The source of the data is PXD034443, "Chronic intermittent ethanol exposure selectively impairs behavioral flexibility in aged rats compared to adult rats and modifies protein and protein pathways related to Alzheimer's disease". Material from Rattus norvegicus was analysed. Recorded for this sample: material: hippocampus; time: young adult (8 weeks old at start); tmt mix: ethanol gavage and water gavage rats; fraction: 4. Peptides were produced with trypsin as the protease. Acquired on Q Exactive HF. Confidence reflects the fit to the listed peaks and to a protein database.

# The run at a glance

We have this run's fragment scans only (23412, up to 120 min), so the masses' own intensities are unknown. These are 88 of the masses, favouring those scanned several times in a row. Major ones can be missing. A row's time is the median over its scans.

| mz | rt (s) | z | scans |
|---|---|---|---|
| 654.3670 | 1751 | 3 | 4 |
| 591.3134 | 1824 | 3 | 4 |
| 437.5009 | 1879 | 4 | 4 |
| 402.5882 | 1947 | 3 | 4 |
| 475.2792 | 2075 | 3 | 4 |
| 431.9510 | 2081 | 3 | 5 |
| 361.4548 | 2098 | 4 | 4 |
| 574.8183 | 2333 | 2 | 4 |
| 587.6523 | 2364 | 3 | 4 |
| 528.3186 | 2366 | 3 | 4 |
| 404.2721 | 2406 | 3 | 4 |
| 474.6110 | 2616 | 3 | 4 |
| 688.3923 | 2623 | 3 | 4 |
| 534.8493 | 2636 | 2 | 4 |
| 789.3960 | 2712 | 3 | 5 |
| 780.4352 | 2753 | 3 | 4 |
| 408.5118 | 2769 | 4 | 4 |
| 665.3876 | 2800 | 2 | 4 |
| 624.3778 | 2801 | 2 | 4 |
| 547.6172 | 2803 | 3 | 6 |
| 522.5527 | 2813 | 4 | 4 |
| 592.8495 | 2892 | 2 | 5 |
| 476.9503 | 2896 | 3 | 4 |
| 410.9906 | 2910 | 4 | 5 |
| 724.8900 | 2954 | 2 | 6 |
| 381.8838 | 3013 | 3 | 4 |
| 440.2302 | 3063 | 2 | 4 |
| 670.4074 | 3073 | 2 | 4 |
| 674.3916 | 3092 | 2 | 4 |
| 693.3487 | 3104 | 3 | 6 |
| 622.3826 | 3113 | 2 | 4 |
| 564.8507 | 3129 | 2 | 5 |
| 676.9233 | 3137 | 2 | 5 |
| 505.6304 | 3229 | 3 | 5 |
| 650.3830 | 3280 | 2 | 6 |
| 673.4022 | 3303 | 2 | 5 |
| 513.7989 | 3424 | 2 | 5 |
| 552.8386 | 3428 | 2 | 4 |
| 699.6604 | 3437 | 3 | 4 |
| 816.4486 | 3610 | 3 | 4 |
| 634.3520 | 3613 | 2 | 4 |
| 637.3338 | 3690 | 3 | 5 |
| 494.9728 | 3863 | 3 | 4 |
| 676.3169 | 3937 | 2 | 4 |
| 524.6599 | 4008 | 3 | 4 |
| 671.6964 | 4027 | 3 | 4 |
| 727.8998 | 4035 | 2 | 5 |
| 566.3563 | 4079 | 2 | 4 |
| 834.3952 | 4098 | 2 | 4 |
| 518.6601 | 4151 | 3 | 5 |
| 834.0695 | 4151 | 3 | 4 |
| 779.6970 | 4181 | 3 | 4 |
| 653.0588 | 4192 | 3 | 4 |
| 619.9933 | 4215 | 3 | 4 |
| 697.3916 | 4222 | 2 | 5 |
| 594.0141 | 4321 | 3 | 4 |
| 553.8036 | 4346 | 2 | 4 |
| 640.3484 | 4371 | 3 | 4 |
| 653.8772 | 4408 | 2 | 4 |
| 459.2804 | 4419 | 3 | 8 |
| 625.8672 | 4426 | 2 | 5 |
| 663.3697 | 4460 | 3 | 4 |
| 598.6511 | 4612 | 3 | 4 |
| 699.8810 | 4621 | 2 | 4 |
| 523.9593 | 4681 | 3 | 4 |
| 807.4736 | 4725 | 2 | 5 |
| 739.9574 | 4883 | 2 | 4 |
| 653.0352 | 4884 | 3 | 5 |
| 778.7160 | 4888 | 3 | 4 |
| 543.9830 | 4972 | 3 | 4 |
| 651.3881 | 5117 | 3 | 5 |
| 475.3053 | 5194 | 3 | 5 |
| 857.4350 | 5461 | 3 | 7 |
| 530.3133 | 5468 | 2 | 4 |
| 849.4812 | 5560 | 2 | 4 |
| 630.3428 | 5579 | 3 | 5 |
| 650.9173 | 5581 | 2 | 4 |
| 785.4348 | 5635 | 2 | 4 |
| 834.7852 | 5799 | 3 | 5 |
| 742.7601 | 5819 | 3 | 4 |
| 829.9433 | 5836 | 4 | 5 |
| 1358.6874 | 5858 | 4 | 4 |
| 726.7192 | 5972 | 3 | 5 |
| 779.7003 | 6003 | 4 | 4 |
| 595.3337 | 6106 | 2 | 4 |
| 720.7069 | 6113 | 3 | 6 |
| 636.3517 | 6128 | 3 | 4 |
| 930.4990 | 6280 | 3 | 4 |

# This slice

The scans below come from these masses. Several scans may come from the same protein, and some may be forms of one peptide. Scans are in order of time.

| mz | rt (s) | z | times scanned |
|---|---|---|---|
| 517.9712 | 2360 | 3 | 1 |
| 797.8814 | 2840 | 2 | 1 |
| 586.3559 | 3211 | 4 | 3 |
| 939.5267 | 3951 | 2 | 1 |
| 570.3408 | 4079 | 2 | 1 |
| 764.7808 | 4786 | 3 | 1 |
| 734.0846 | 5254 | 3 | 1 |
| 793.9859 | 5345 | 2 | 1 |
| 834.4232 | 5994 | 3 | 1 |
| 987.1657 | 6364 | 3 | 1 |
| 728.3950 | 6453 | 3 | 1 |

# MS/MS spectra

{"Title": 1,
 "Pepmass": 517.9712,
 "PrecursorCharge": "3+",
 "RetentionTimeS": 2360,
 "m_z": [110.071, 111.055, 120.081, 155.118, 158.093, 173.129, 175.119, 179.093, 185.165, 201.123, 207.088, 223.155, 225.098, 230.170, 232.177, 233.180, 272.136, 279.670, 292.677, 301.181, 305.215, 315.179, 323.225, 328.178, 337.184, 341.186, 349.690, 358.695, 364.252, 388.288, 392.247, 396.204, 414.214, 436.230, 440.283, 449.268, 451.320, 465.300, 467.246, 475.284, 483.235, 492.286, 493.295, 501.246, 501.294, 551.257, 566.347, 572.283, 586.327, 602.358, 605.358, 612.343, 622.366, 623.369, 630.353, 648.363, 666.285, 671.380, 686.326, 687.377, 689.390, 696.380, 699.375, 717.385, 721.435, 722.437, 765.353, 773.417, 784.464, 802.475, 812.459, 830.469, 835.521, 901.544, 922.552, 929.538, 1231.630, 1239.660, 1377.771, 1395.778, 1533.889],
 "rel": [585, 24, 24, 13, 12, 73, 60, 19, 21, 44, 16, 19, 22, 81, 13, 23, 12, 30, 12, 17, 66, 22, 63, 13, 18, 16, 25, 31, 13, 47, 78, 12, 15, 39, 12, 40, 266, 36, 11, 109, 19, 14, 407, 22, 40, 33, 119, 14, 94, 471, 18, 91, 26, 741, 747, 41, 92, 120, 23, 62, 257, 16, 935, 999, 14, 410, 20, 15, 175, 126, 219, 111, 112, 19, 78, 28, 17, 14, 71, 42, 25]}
Assignments:
y1 +K(+304.21): 451.32
y2 +D: 566.35
y3 +G: 623.37
y4 +V: 722.44
y5 +L: 835.52
y6 +S: 922.55
b1 +(+304.21)-S: 392.25
b2 +T: 493.30
b3 +H: 630.35
b4 +S: 717.39
b5 +L: 830.47
b6 +V: 929.54
y3-H2O: 605.36
b2-H2O: 475.28
b3-H2O: 612.34
b4-H2O: 699.38
b5-H2O: 812.46
a1: 364.25
a2: 465.30
a3: 602.36
a4: 689.39
a5: 802.48
a6: 901.54
int SL-CO: 173.13
int SL: 201.12
int HS-H2O: 207.09
int HS: 225.10
imm(H): 110.07
whole tag: 305.22
Putative peptide: (+304.21)-STHSLVGDK(+304.21)
Match probability: 99%

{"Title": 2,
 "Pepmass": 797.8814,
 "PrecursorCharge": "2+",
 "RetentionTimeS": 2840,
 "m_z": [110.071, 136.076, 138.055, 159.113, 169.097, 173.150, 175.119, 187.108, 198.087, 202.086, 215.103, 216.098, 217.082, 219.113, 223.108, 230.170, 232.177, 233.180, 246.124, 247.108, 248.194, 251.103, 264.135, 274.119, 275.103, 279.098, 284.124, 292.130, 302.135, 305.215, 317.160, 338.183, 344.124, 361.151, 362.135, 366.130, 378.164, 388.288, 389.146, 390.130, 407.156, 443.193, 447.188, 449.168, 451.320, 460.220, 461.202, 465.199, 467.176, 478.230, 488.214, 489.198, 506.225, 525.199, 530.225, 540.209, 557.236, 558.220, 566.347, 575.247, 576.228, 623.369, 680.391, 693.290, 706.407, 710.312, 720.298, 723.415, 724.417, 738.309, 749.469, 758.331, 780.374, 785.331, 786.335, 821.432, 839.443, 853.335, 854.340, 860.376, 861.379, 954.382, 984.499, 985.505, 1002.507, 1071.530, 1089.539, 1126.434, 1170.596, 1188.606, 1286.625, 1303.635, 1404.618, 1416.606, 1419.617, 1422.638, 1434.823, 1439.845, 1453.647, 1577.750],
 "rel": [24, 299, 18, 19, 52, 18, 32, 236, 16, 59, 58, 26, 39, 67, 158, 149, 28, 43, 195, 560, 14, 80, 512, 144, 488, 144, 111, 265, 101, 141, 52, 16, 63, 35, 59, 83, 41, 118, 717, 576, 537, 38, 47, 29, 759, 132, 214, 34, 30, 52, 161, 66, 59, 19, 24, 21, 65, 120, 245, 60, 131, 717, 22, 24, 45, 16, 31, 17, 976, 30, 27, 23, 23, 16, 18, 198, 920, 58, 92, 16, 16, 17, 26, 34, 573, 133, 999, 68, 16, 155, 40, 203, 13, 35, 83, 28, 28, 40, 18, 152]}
Assignments:
y1 +K(+304.21): 451.32
y2 +D: 566.35
y3 +G: 623.37
y4 +T: 724.42
y5 +D: 839.44
y6 +Y: 1002.51
y7 +S: 1089.54
y8 +V: 1188.61
y9 +D: 1303.64
b2 +QY: 292.13
b3 +D: 407.16
b4 +V: 506.23
y4-H2O: 706.41
y5-H2O: 821.43
y6-H2O: 984.50
y7-H2O: 1071.53
y8-H2O: 1170.60
b2-H2O: 274.12
b2-NH3: 275.10
b3-H2O: 389.15
b3-NH3: 390.13
b4-H2O: 488.21
b4-NH3: 489.20
b5-H2O: 575.25
b5-NH3: 576.23
b6-H2O: 738.31
b7-H2O: 853.34
b8-H2O: 954.38
b10-H2O: 1126.43
a2: 264.14
a4: 478.23
int VS-CO: 159.11
int VS-H2O: 169.10
int VS: 187.11
int DV: 215.10
int DT: 217.08
int SY-CO: 223.11
int SY: 251.10
int YD: 279.10
int DVS-H2O: 284.12
int DVS: 302.14
int SYD: 366.13
int YDV: 378.16
int YDVS: 465.20
int SYDT: 467.18
imm(Y): 136.08
whole tag: 305.22
Putative peptide: QYDVSYDTGDK(+304.21)
Match probability: 99%

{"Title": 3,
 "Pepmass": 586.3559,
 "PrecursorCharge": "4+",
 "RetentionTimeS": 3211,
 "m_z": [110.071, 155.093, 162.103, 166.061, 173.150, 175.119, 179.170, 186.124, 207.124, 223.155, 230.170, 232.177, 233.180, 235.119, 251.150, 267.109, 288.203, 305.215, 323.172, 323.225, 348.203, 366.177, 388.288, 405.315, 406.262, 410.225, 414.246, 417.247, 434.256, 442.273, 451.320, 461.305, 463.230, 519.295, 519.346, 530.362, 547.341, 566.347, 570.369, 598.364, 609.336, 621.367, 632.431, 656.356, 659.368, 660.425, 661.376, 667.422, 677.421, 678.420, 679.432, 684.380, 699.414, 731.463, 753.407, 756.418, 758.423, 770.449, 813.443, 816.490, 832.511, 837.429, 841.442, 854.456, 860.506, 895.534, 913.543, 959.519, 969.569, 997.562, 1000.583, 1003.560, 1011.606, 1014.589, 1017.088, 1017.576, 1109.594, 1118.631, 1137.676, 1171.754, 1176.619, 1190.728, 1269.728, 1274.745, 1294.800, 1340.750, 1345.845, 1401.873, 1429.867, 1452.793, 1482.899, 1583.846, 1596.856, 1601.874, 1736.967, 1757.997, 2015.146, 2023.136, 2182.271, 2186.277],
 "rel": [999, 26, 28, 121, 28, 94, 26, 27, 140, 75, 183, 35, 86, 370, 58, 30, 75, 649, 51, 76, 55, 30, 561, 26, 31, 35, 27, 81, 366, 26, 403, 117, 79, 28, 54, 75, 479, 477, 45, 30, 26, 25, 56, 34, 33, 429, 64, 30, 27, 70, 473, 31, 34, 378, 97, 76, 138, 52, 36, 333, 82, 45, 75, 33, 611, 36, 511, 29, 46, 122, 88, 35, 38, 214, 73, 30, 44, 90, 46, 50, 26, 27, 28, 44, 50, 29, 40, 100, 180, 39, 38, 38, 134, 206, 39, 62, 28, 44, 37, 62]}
Assignments:
y1 +K(+304.21): 451.32
y2 +D: 566.35
y3 +I: 679.43
y4 +H: 816.49
y5 +P: 913.54
y6 +K(+304.21): 1345.85
y7 +H: 1482.90
b1 +(+304.21)-E: 434.26
b2 +L: 547.34
b3 +I: 660.43
b4 +A: 731.46
b5 +E: 860.51
b6 +H: 997.56
b7 +K(+304.21): 1429.87
y5-H2O: 895.53
a1: 406.26
a2: 519.35
a3: 632.43
a5: 832.51
a6: 969.57
a7: 1401.87
int PH-CO: 207.12
int HI-CO: 223.16
int PH: 235.12
int HI: 251.15
int EH: 267.11
int PHI: 348.20
int HID: 366.18
int PHID: 463.23
int K(+304.21)P: 530.36
int HK(+304.21): 570.37
int HK(+304.21)P: 667.42
int EHK(+304.21): 699.41
int AEHK(+304.21): 770.45
imm(H): 110.07
whole tag: 305.22
Putative peptide: (+304.21)-ELIAEHK(+304.21)PHIDK(+304.21)
Match probability: 99%

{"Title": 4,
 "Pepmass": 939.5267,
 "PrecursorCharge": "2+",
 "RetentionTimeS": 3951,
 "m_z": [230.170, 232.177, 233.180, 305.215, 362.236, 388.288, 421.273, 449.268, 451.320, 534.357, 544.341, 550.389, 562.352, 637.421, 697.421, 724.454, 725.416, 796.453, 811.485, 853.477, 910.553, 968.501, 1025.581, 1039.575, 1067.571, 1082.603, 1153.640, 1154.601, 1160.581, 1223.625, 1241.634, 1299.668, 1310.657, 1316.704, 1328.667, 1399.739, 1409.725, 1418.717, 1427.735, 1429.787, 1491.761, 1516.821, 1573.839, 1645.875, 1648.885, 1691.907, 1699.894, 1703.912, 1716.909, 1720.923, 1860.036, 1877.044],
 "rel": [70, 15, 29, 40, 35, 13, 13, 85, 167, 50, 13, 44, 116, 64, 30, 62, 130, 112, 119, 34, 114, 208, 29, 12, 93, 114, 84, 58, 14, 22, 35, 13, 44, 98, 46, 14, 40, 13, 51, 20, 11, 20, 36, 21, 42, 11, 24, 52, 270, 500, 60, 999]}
Assignments:
y1 +K(+304.21): 451.32
y2 +V: 550.39
y3 +S: 637.42
y4 +S: 724.45
y5 +S: 811.49
y6 +V: 910.55
y7 +D: 1025.58
y8 +G: 1082.60
y9 +A: 1153.64
y10 +Y: 1316.70
y11 +I: 1429.79
y12 +S: 1516.82
b1 +(+304.21)-G: 362.24
b2 +S: 449.27
b3 +I: 562.35
b4 +Y: 725.42
b5 +A: 796.45
b6 +G: 853.48
b7 +D: 968.50
b8 +V: 1067.57
b9 +S: 1154.60
b10 +S: 1241.63
b11 +S: 1328.67
b12 +V: 1427.74
y10-NH3: 1299.67
b3-H2O: 544.34
b10-H2O: 1223.63
b11-H2O: 1310.66
b12-H2O: 1409.73
a2: 421.27
a3: 534.36
a4: 697.42
a8: 1039.58
a12: 1399.74
whole tag: 305.22
Putative peptide: (+304.21)-GSIYAGDVSSSVK(+304.21)
Match probability: 99%

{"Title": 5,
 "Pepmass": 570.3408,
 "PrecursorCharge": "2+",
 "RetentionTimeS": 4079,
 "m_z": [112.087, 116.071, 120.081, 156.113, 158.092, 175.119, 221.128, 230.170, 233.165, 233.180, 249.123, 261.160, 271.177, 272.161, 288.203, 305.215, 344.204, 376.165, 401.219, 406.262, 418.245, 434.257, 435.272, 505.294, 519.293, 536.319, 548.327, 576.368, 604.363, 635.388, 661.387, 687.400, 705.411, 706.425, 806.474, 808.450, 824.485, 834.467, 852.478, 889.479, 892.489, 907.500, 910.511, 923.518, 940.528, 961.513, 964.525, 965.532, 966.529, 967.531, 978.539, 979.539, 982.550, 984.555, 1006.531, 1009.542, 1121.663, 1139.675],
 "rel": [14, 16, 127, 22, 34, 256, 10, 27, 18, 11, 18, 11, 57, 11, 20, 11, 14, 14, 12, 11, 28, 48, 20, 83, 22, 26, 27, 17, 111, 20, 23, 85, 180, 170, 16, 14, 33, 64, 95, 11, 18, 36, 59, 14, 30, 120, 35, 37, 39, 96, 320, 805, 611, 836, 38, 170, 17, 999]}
Assignments:
y1 +R: 175.12
y2 +L: 288.20
y3 +F: 435.27
y4 +T: 536.32
y5 +V: 635.39
y6 +A: 706.43
b1 +(+304.21)-E: 434.26
b2 +A: 505.29
b3 +V: 604.36
b4 +T: 705.41
b5 +F: 852.48
y1-NH3: 158.09
y2-NH3: 271.18
y3-NH3: 418.25
y4-NH3: 519.29
b4-H2O: 687.40
b5-H2O: 834.47
a1: 406.26
a3: 576.37
a5: 824.49
parent: 1139.68
int AVT: 272.16
imm(R-NH3): 112.09
imm(F): 120.08
whole tag: 305.22
Putative peptide: (+304.21)-EAVTFLR
Match probability: 99%

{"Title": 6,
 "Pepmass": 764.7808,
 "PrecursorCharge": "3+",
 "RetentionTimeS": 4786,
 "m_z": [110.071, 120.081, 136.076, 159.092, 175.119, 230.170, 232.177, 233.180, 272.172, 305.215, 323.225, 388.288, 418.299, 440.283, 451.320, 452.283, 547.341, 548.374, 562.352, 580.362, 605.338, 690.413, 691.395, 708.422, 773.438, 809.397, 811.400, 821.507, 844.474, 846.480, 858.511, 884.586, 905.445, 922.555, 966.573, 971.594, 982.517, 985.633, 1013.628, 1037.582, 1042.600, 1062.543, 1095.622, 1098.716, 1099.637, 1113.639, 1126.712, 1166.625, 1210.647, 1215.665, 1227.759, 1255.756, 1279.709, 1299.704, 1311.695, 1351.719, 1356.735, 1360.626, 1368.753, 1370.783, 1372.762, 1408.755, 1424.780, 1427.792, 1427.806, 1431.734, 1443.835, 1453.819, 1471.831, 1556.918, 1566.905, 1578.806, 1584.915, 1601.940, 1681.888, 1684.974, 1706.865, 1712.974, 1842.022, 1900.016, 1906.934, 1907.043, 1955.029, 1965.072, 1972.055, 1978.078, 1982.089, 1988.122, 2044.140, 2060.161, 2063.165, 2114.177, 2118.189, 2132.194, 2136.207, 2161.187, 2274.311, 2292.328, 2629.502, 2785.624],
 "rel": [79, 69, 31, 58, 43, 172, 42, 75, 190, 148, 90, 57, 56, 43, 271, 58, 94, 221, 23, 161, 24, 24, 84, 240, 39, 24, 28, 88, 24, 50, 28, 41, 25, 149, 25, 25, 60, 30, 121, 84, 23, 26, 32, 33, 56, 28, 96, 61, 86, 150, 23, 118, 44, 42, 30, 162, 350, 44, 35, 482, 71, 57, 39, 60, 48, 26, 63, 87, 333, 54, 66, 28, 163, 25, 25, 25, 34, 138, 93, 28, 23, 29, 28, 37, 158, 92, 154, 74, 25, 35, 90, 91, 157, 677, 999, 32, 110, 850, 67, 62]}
Assignments:
y1 +K(+304.21): 451.32
y2 +E: 580.36
y3 +Q: 708.42
y4 +I: 821.51
y5 +T: 922.56
y6 +D: 1037.58
y7 +E: 1166.63
y8 +L: 1279.71
y9 +E: 1408.76
b1 +(+304.21)-F: 452.28
b2 +K(+304.21): 884.59
b3 +E: 1013.63
b4 +L: 1126.71
b5 +E: 1255.76
b6 +D: 1370.78
b7 +T: 1471.83
b8 +I: 1584.92
b9 +Q: 1712.97
b10 +E: 1842.02
y2-H2O: 562.35
y3-H2O: 690.41
y3-NH3: 691.40
b7-H2O: 1453.82
b8-H2O: 1566.91
a3: 985.63
a4: 1098.72
a5: 1227.76
a7: 1443.84
a8: 1556.92
a9: 1684.97
parent: 2292.33
imm(F): 120.08
whole tag: 305.22
Putative peptide: (+304.21)-FK(+304.21)ELEDTIQEK(+304.21)
Match probability: 99%

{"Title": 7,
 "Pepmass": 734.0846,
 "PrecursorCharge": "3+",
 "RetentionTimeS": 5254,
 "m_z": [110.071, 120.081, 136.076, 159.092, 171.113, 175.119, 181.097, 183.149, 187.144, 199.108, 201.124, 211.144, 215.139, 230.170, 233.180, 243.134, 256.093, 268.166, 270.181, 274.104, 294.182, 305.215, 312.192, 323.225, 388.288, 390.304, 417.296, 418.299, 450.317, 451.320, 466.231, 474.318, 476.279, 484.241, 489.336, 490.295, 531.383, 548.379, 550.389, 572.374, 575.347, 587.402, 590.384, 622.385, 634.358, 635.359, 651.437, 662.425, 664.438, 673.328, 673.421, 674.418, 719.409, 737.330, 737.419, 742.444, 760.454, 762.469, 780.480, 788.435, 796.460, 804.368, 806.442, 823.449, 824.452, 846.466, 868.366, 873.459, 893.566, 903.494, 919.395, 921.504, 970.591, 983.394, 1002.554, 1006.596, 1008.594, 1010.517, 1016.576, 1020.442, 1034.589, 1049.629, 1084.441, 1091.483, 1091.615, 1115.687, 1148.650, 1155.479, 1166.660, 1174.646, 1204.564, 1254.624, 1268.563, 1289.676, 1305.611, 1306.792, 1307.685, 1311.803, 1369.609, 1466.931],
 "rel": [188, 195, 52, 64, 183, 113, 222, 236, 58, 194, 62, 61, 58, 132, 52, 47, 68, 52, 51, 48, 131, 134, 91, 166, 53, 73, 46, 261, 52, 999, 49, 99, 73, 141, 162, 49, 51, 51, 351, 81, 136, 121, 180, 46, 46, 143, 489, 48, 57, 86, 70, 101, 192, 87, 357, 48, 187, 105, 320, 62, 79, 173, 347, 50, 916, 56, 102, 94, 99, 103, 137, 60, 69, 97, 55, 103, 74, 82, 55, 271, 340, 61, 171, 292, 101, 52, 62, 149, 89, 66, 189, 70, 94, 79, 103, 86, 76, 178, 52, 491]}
Assignments:
y1 +K(+304.21): 451.32
y2 +V: 550.39
y3 +T: 651.44
y4 +E: 780.48
y5 +L: 893.57
y6 +D: 1008.59
y8 +GT: 1166.66
b1 +(+304.21)-L: 418.30
b2 +A: 489.34
b3 +T: 590.38
b4 +M(+15.99): 737.42
b5 +S: 824.45
b6 +P: 921.50
b7 +I: 1034.59
b8 +G: 1091.62
b10 +TD: 1307.69
y4-H2O: 762.47
y8-H2O: 1148.65
b3-H2O: 572.37
b4-CH4SO: 673.42
b4-H2O: 719.41
b5-CH4SO: 760.45
b5-H2O: 806.44
b6-H2O: 903.49
b7-CH4SO: 970.59
b7-H2O: 1016.58
b9-H2O: 1174.65
b10-H2O: 1289.68
a1: 390.30
a5: 796.46
a7: 1006.60
int IG: 171.11
int PI-CO: 183.15
int TV: 201.12
int PI: 211.14
int LE-CO: 215.14
int LE: 243.13
int GTD-H2O: 256.09
int PIG: 268.17
int GTD: 274.10
int PIGTD: 484.24
whole tag: 305.22
Putative peptide: (+304.21)-LATM(+15.99)SPIGTDLETVK(+304.21)
Match probability: 99%

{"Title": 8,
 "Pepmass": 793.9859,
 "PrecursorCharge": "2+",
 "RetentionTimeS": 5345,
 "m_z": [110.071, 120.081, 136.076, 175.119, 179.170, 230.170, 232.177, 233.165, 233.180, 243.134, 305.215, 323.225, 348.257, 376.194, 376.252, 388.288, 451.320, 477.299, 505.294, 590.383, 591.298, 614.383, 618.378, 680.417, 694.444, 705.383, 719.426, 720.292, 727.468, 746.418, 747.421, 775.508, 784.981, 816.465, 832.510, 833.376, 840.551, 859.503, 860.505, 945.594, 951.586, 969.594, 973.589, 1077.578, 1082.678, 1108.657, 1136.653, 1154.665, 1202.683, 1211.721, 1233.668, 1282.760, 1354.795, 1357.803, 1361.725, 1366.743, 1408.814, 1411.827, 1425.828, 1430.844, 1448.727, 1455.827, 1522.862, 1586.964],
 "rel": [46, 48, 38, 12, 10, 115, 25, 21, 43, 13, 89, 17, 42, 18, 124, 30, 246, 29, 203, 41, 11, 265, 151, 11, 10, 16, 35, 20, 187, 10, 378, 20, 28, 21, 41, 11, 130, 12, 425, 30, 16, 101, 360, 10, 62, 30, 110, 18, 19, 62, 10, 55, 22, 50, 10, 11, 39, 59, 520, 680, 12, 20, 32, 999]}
Assignments:
y1 +K(+304.21): 451.32
y2 +Y: 614.38
y3 +L: 727.47
y4 +L: 840.55
y5 +E: 969.59
y6 +I: 1082.68
y7 +E: 1211.72
b1 +(+304.21)-A: 376.25
b2 +E: 505.29
b3 +I: 618.38
b4 +E: 747.42
b5 +L: 860.51
b6 +L: 973.59
b7 +Y: 1136.65
y5-H2O: 951.59
a1: 348.26
a2: 477.30
a3: 590.38
a4: 719.43
a5: 832.51
a6: 945.59
a7: 1108.66
parent-H2O^2+: 784.98
parent: 1586.96
int EI: 243.13
imm(Y): 136.08
whole tag: 305.22
Putative peptide: (+304.21)-AEIELLYK(+304.21)
Match probability: 99%

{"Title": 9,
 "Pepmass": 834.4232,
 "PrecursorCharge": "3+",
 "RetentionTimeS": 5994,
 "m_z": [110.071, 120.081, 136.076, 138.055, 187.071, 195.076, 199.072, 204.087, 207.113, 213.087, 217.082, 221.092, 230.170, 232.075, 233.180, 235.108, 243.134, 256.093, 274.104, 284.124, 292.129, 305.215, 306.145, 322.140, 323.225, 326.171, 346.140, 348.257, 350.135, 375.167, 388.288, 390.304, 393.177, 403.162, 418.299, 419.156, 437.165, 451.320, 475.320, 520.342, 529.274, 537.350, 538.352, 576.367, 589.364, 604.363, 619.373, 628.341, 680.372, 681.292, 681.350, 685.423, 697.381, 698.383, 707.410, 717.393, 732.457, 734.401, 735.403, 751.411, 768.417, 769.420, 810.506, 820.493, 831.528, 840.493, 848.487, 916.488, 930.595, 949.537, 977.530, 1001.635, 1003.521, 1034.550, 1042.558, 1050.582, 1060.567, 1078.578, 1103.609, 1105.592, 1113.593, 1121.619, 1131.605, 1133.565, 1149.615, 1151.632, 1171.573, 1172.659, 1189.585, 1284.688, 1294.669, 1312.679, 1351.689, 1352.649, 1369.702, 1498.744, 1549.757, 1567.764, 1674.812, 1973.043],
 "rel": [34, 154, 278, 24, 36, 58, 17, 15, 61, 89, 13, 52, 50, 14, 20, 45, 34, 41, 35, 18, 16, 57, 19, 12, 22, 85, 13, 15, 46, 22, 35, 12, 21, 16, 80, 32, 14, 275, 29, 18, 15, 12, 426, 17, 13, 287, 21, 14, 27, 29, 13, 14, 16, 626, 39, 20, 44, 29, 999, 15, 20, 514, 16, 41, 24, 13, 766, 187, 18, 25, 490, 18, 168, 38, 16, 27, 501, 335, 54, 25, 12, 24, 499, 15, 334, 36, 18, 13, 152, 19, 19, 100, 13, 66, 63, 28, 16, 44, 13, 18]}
Assignments:
y1 +K(+304.21): 451.32
y2 +S: 538.35
y3 +C(+57.02): 698.38
y4 +A: 769.42
y5 +F: 916.49
y6 +S: 1003.52
y8 +GE: 1189.59
y9 +Y: 1352.65
b1 +(+304.21)-L: 418.30
b2 +G: 475.32
b3 +E: 604.36
b4 +M: 735.40
b5 +I: 848.49
b6 +E: 977.53
b7 +T: 1078.58
b8 +A: 1149.62
b9 +Y: 1312.68
b10 +G: 1369.70
b11 +E: 1498.74
y2-H2O: 520.34
y3-H2O: 680.37
y3-NH3: 681.35
y4-H2O: 751.41
y8-H2O: 1171.57
b4-H2O: 717.39
b7-H2O: 1060.57
b8-H2O: 1131.61
b9-H2O: 1294.67
b10-H2O: 1351.69
b12-H2O: 1567.76
a1: 390.30
a3: 576.37
a4: 707.41
a5: 820.49
a6: 949.54
a7: 1050.58
a8: 1121.62
a9: 1284.69
int GE: 187.07
int ES-H2O: 199.07
int AY-CO: 207.11
int ES: 217.08
int YG: 221.09
int AC(+57.02): 232.08
int AY: 235.11
int IE: 243.13
int GES-H2O: 256.09
int GES: 274.10
int AYG: 292.13
int SFA: 306.15
int YGE: 350.14
int TAYG: 393.18
int YGES: 437.17
imm(F): 120.08
imm(Y): 136.08
whole tag: 305.22
Putative peptide: (+304.21)-LGEMIETAYGESFAC(+57.02)SK(+304.21)
Match probability: 99%

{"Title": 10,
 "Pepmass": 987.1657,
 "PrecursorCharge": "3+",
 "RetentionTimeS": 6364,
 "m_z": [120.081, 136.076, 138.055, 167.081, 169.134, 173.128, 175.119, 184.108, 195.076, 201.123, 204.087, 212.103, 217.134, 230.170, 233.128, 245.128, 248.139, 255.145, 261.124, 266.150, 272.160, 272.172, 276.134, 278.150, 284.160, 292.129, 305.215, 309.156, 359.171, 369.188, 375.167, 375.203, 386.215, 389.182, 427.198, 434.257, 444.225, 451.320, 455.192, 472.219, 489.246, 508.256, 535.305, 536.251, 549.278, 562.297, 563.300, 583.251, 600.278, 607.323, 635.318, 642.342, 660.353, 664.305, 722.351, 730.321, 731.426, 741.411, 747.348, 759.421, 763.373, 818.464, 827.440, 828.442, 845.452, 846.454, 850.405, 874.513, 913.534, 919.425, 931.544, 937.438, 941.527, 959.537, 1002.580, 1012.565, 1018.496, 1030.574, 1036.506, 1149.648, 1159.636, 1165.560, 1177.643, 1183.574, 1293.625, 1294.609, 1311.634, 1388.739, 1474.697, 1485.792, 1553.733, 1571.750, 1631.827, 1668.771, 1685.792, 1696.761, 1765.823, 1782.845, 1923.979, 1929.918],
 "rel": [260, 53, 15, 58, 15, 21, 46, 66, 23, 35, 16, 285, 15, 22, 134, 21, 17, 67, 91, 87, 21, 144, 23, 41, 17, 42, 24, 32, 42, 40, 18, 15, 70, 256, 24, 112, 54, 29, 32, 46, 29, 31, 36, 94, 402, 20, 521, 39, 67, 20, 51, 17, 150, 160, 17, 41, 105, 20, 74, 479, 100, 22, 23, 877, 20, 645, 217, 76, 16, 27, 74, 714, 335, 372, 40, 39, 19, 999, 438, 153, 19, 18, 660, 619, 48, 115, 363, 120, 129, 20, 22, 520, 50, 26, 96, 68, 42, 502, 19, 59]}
Assignments:
y1 +R: 175.12
y2 +P: 272.17
y3 +N: 386.22
y4 +Y: 549.28
y5 +D: 664.31
y6 +V: 763.37
y7 +S: 850.41
y8 +S: 937.44
y9 +V: 1036.51
y10 +F: 1183.57
y11 +Q: 1311.63
y12 +Y: 1474.70
y13 +P: 1571.75
y14 +N: 1685.79
y15 +P: 1782.85
y16 +F: 1929.92
b1 +(+304.21)-E: 434.26
b2 +E: 563.30
b3 +P: 660.35
b4 +V: 759.42
b5 +S: 846.45
b6 +L: 959.54
b7 +A: 1030.57
b8 +F: 1177.64
b10 +PN: 1388.74
b11 +P: 1485.79
b14 +YQF: 1923.98
y2-NH3: 255.15
y3-NH3: 369.19
y8-H2O: 919.43
y9-H2O: 1018.50
y10-H2O: 1165.56
y11-H2O: 1293.63
y11-NH3: 1294.61
y13-H2O: 1553.73
y14-NH3: 1668.77
y15-NH3: 1765.82
b3-H2O: 642.34
b4-H2O: 741.41
b5-H2O: 828.44
b6-H2O: 941.53
b7-H2O: 1012.57
b8-H2O: 1159.64
b12-NH3: 1631.83
a2: 535.31
a4: 731.43
a6: 931.54
a7: 1002.58
a8: 1149.65
int SL-CO: 173.13
int PN-CO: 184.11
int SL: 201.12
int PN: 212.10
int FP-CO: 217.13
int PY-CO: 233.13
int FP: 245.13
int QF-CO: 248.14
int PY: 261.12
int PVS-H2O: 266.15
int SLA: 272.16
int QF: 276.13
int PVS: 284.16
int YQ: 292.13
int PNP: 309.16
int FPN: 359.17
int NPY: 375.17
int QFV: 375.20
int PYQ: 389.18
int PNPY: 472.22
int PYQF: 536.25
int PNPYQ: 600.28
int PYQFV: 635.32
int PYQFVS: 722.35
int PNPYQF: 747.35
imm(F): 120.08
imm(Y): 136.08
whole tag: 305.22
Putative peptide: (+304.21)-EEPVSLAFPNPYQFVSSVDYNPR
Match probability: 99%

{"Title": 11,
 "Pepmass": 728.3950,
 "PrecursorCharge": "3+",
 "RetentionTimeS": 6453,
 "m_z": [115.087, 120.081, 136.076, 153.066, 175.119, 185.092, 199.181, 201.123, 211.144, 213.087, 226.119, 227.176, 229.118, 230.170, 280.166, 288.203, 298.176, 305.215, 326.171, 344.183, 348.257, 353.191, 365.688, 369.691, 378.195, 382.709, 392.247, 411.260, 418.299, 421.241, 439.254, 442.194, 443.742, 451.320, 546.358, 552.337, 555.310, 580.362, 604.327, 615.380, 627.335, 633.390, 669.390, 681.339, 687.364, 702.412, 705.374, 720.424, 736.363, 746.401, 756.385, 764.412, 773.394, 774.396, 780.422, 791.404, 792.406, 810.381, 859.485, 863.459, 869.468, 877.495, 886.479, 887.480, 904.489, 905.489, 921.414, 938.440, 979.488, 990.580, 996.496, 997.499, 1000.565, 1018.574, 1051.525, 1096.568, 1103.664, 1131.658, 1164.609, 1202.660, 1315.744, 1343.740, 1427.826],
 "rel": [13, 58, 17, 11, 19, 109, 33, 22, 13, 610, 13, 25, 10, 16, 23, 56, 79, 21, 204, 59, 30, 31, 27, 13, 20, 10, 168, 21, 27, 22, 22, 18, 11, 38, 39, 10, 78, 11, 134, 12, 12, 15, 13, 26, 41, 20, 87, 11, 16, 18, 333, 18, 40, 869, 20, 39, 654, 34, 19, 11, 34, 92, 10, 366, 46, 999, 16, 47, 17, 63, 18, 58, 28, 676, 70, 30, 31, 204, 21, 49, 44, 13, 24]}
Assignments:
y1 +R: 175.12
y2 +L: 288.20
y5 +FMD: 681.34
y6 +E: 810.38
y7 +Q: 938.44
y8 +I: 1051.53
y9 +I: 1164.61
b1 +(+304.21)-I: 418.30
b2 +Q: 546.36
b3 +S: 633.39
b4 +S: 720.42
y7-NH3: 921.41
b3-H2O: 615.38
b4-H2O: 702.41
imm(F): 120.08
whole tag: 305.22
Putative peptide: (+304.21)-IQSSADLIIQEFMDLR
Match probability: 90%

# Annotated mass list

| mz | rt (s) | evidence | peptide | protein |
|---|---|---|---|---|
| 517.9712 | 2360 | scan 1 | (+304.21)-STHSLVGDK(+304.21) | Thnsl1 |
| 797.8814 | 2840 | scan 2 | QYDVSYDTGDK(+304.21) | Gad1 |
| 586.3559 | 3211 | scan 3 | (+304.21)-ELIAEHK(+304.21)PHIDK(+304.21) | Dst |
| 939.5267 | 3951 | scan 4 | (+304.21)-GSIYAGDVSSSVK(+304.21) | Adgrl1 |
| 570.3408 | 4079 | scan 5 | (+304.21)-EAVTFLR | Dlst |
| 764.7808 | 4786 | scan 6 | (+304.21)-FK(+304.21)ELEDTIQEK(+304.21) | Dst |
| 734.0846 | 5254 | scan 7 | (+304.21)-LATM(+15.99)SPIGTDLETVK(+304.21) | Dst |
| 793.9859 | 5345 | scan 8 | (+304.21)-AEIELLYK(+304.21) | Adgrl1 |
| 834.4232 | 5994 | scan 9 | (+304.21)-LGEMIETAYGESFAC(+57.02)SK(+304.21) | Thnsl1 |
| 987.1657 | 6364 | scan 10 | (+304.21)-EEPVSLAFPNPYQFVSSVDYNPR | Adgrl1 |
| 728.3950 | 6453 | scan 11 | (+304.21)-IQSSADLIIQEFMDLR | Dst |

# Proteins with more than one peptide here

- Scans 1 and 9: 2 peptides of Threonine synthase-like 1 (Thnsl1, E9PTK4). These scans cover residues 48-56 and 310-326 of its 745 residues.
- Scans 3, 6, 7 and 11: 4 peptides of Dystonin (Dst, A0A8I5ZQD4). These scans cover residues 1566-1581, 4446-4456, 6078-6089 and 6383-6397 of its 7701 residues.
- Scans 4, 8 and 10: 3 peptides of Adhesion G protein-coupled receptor L1 (Adgrl1, O88917). These scans cover residues 355-377, 563-575 and 1372-1379 of its 1515 residues.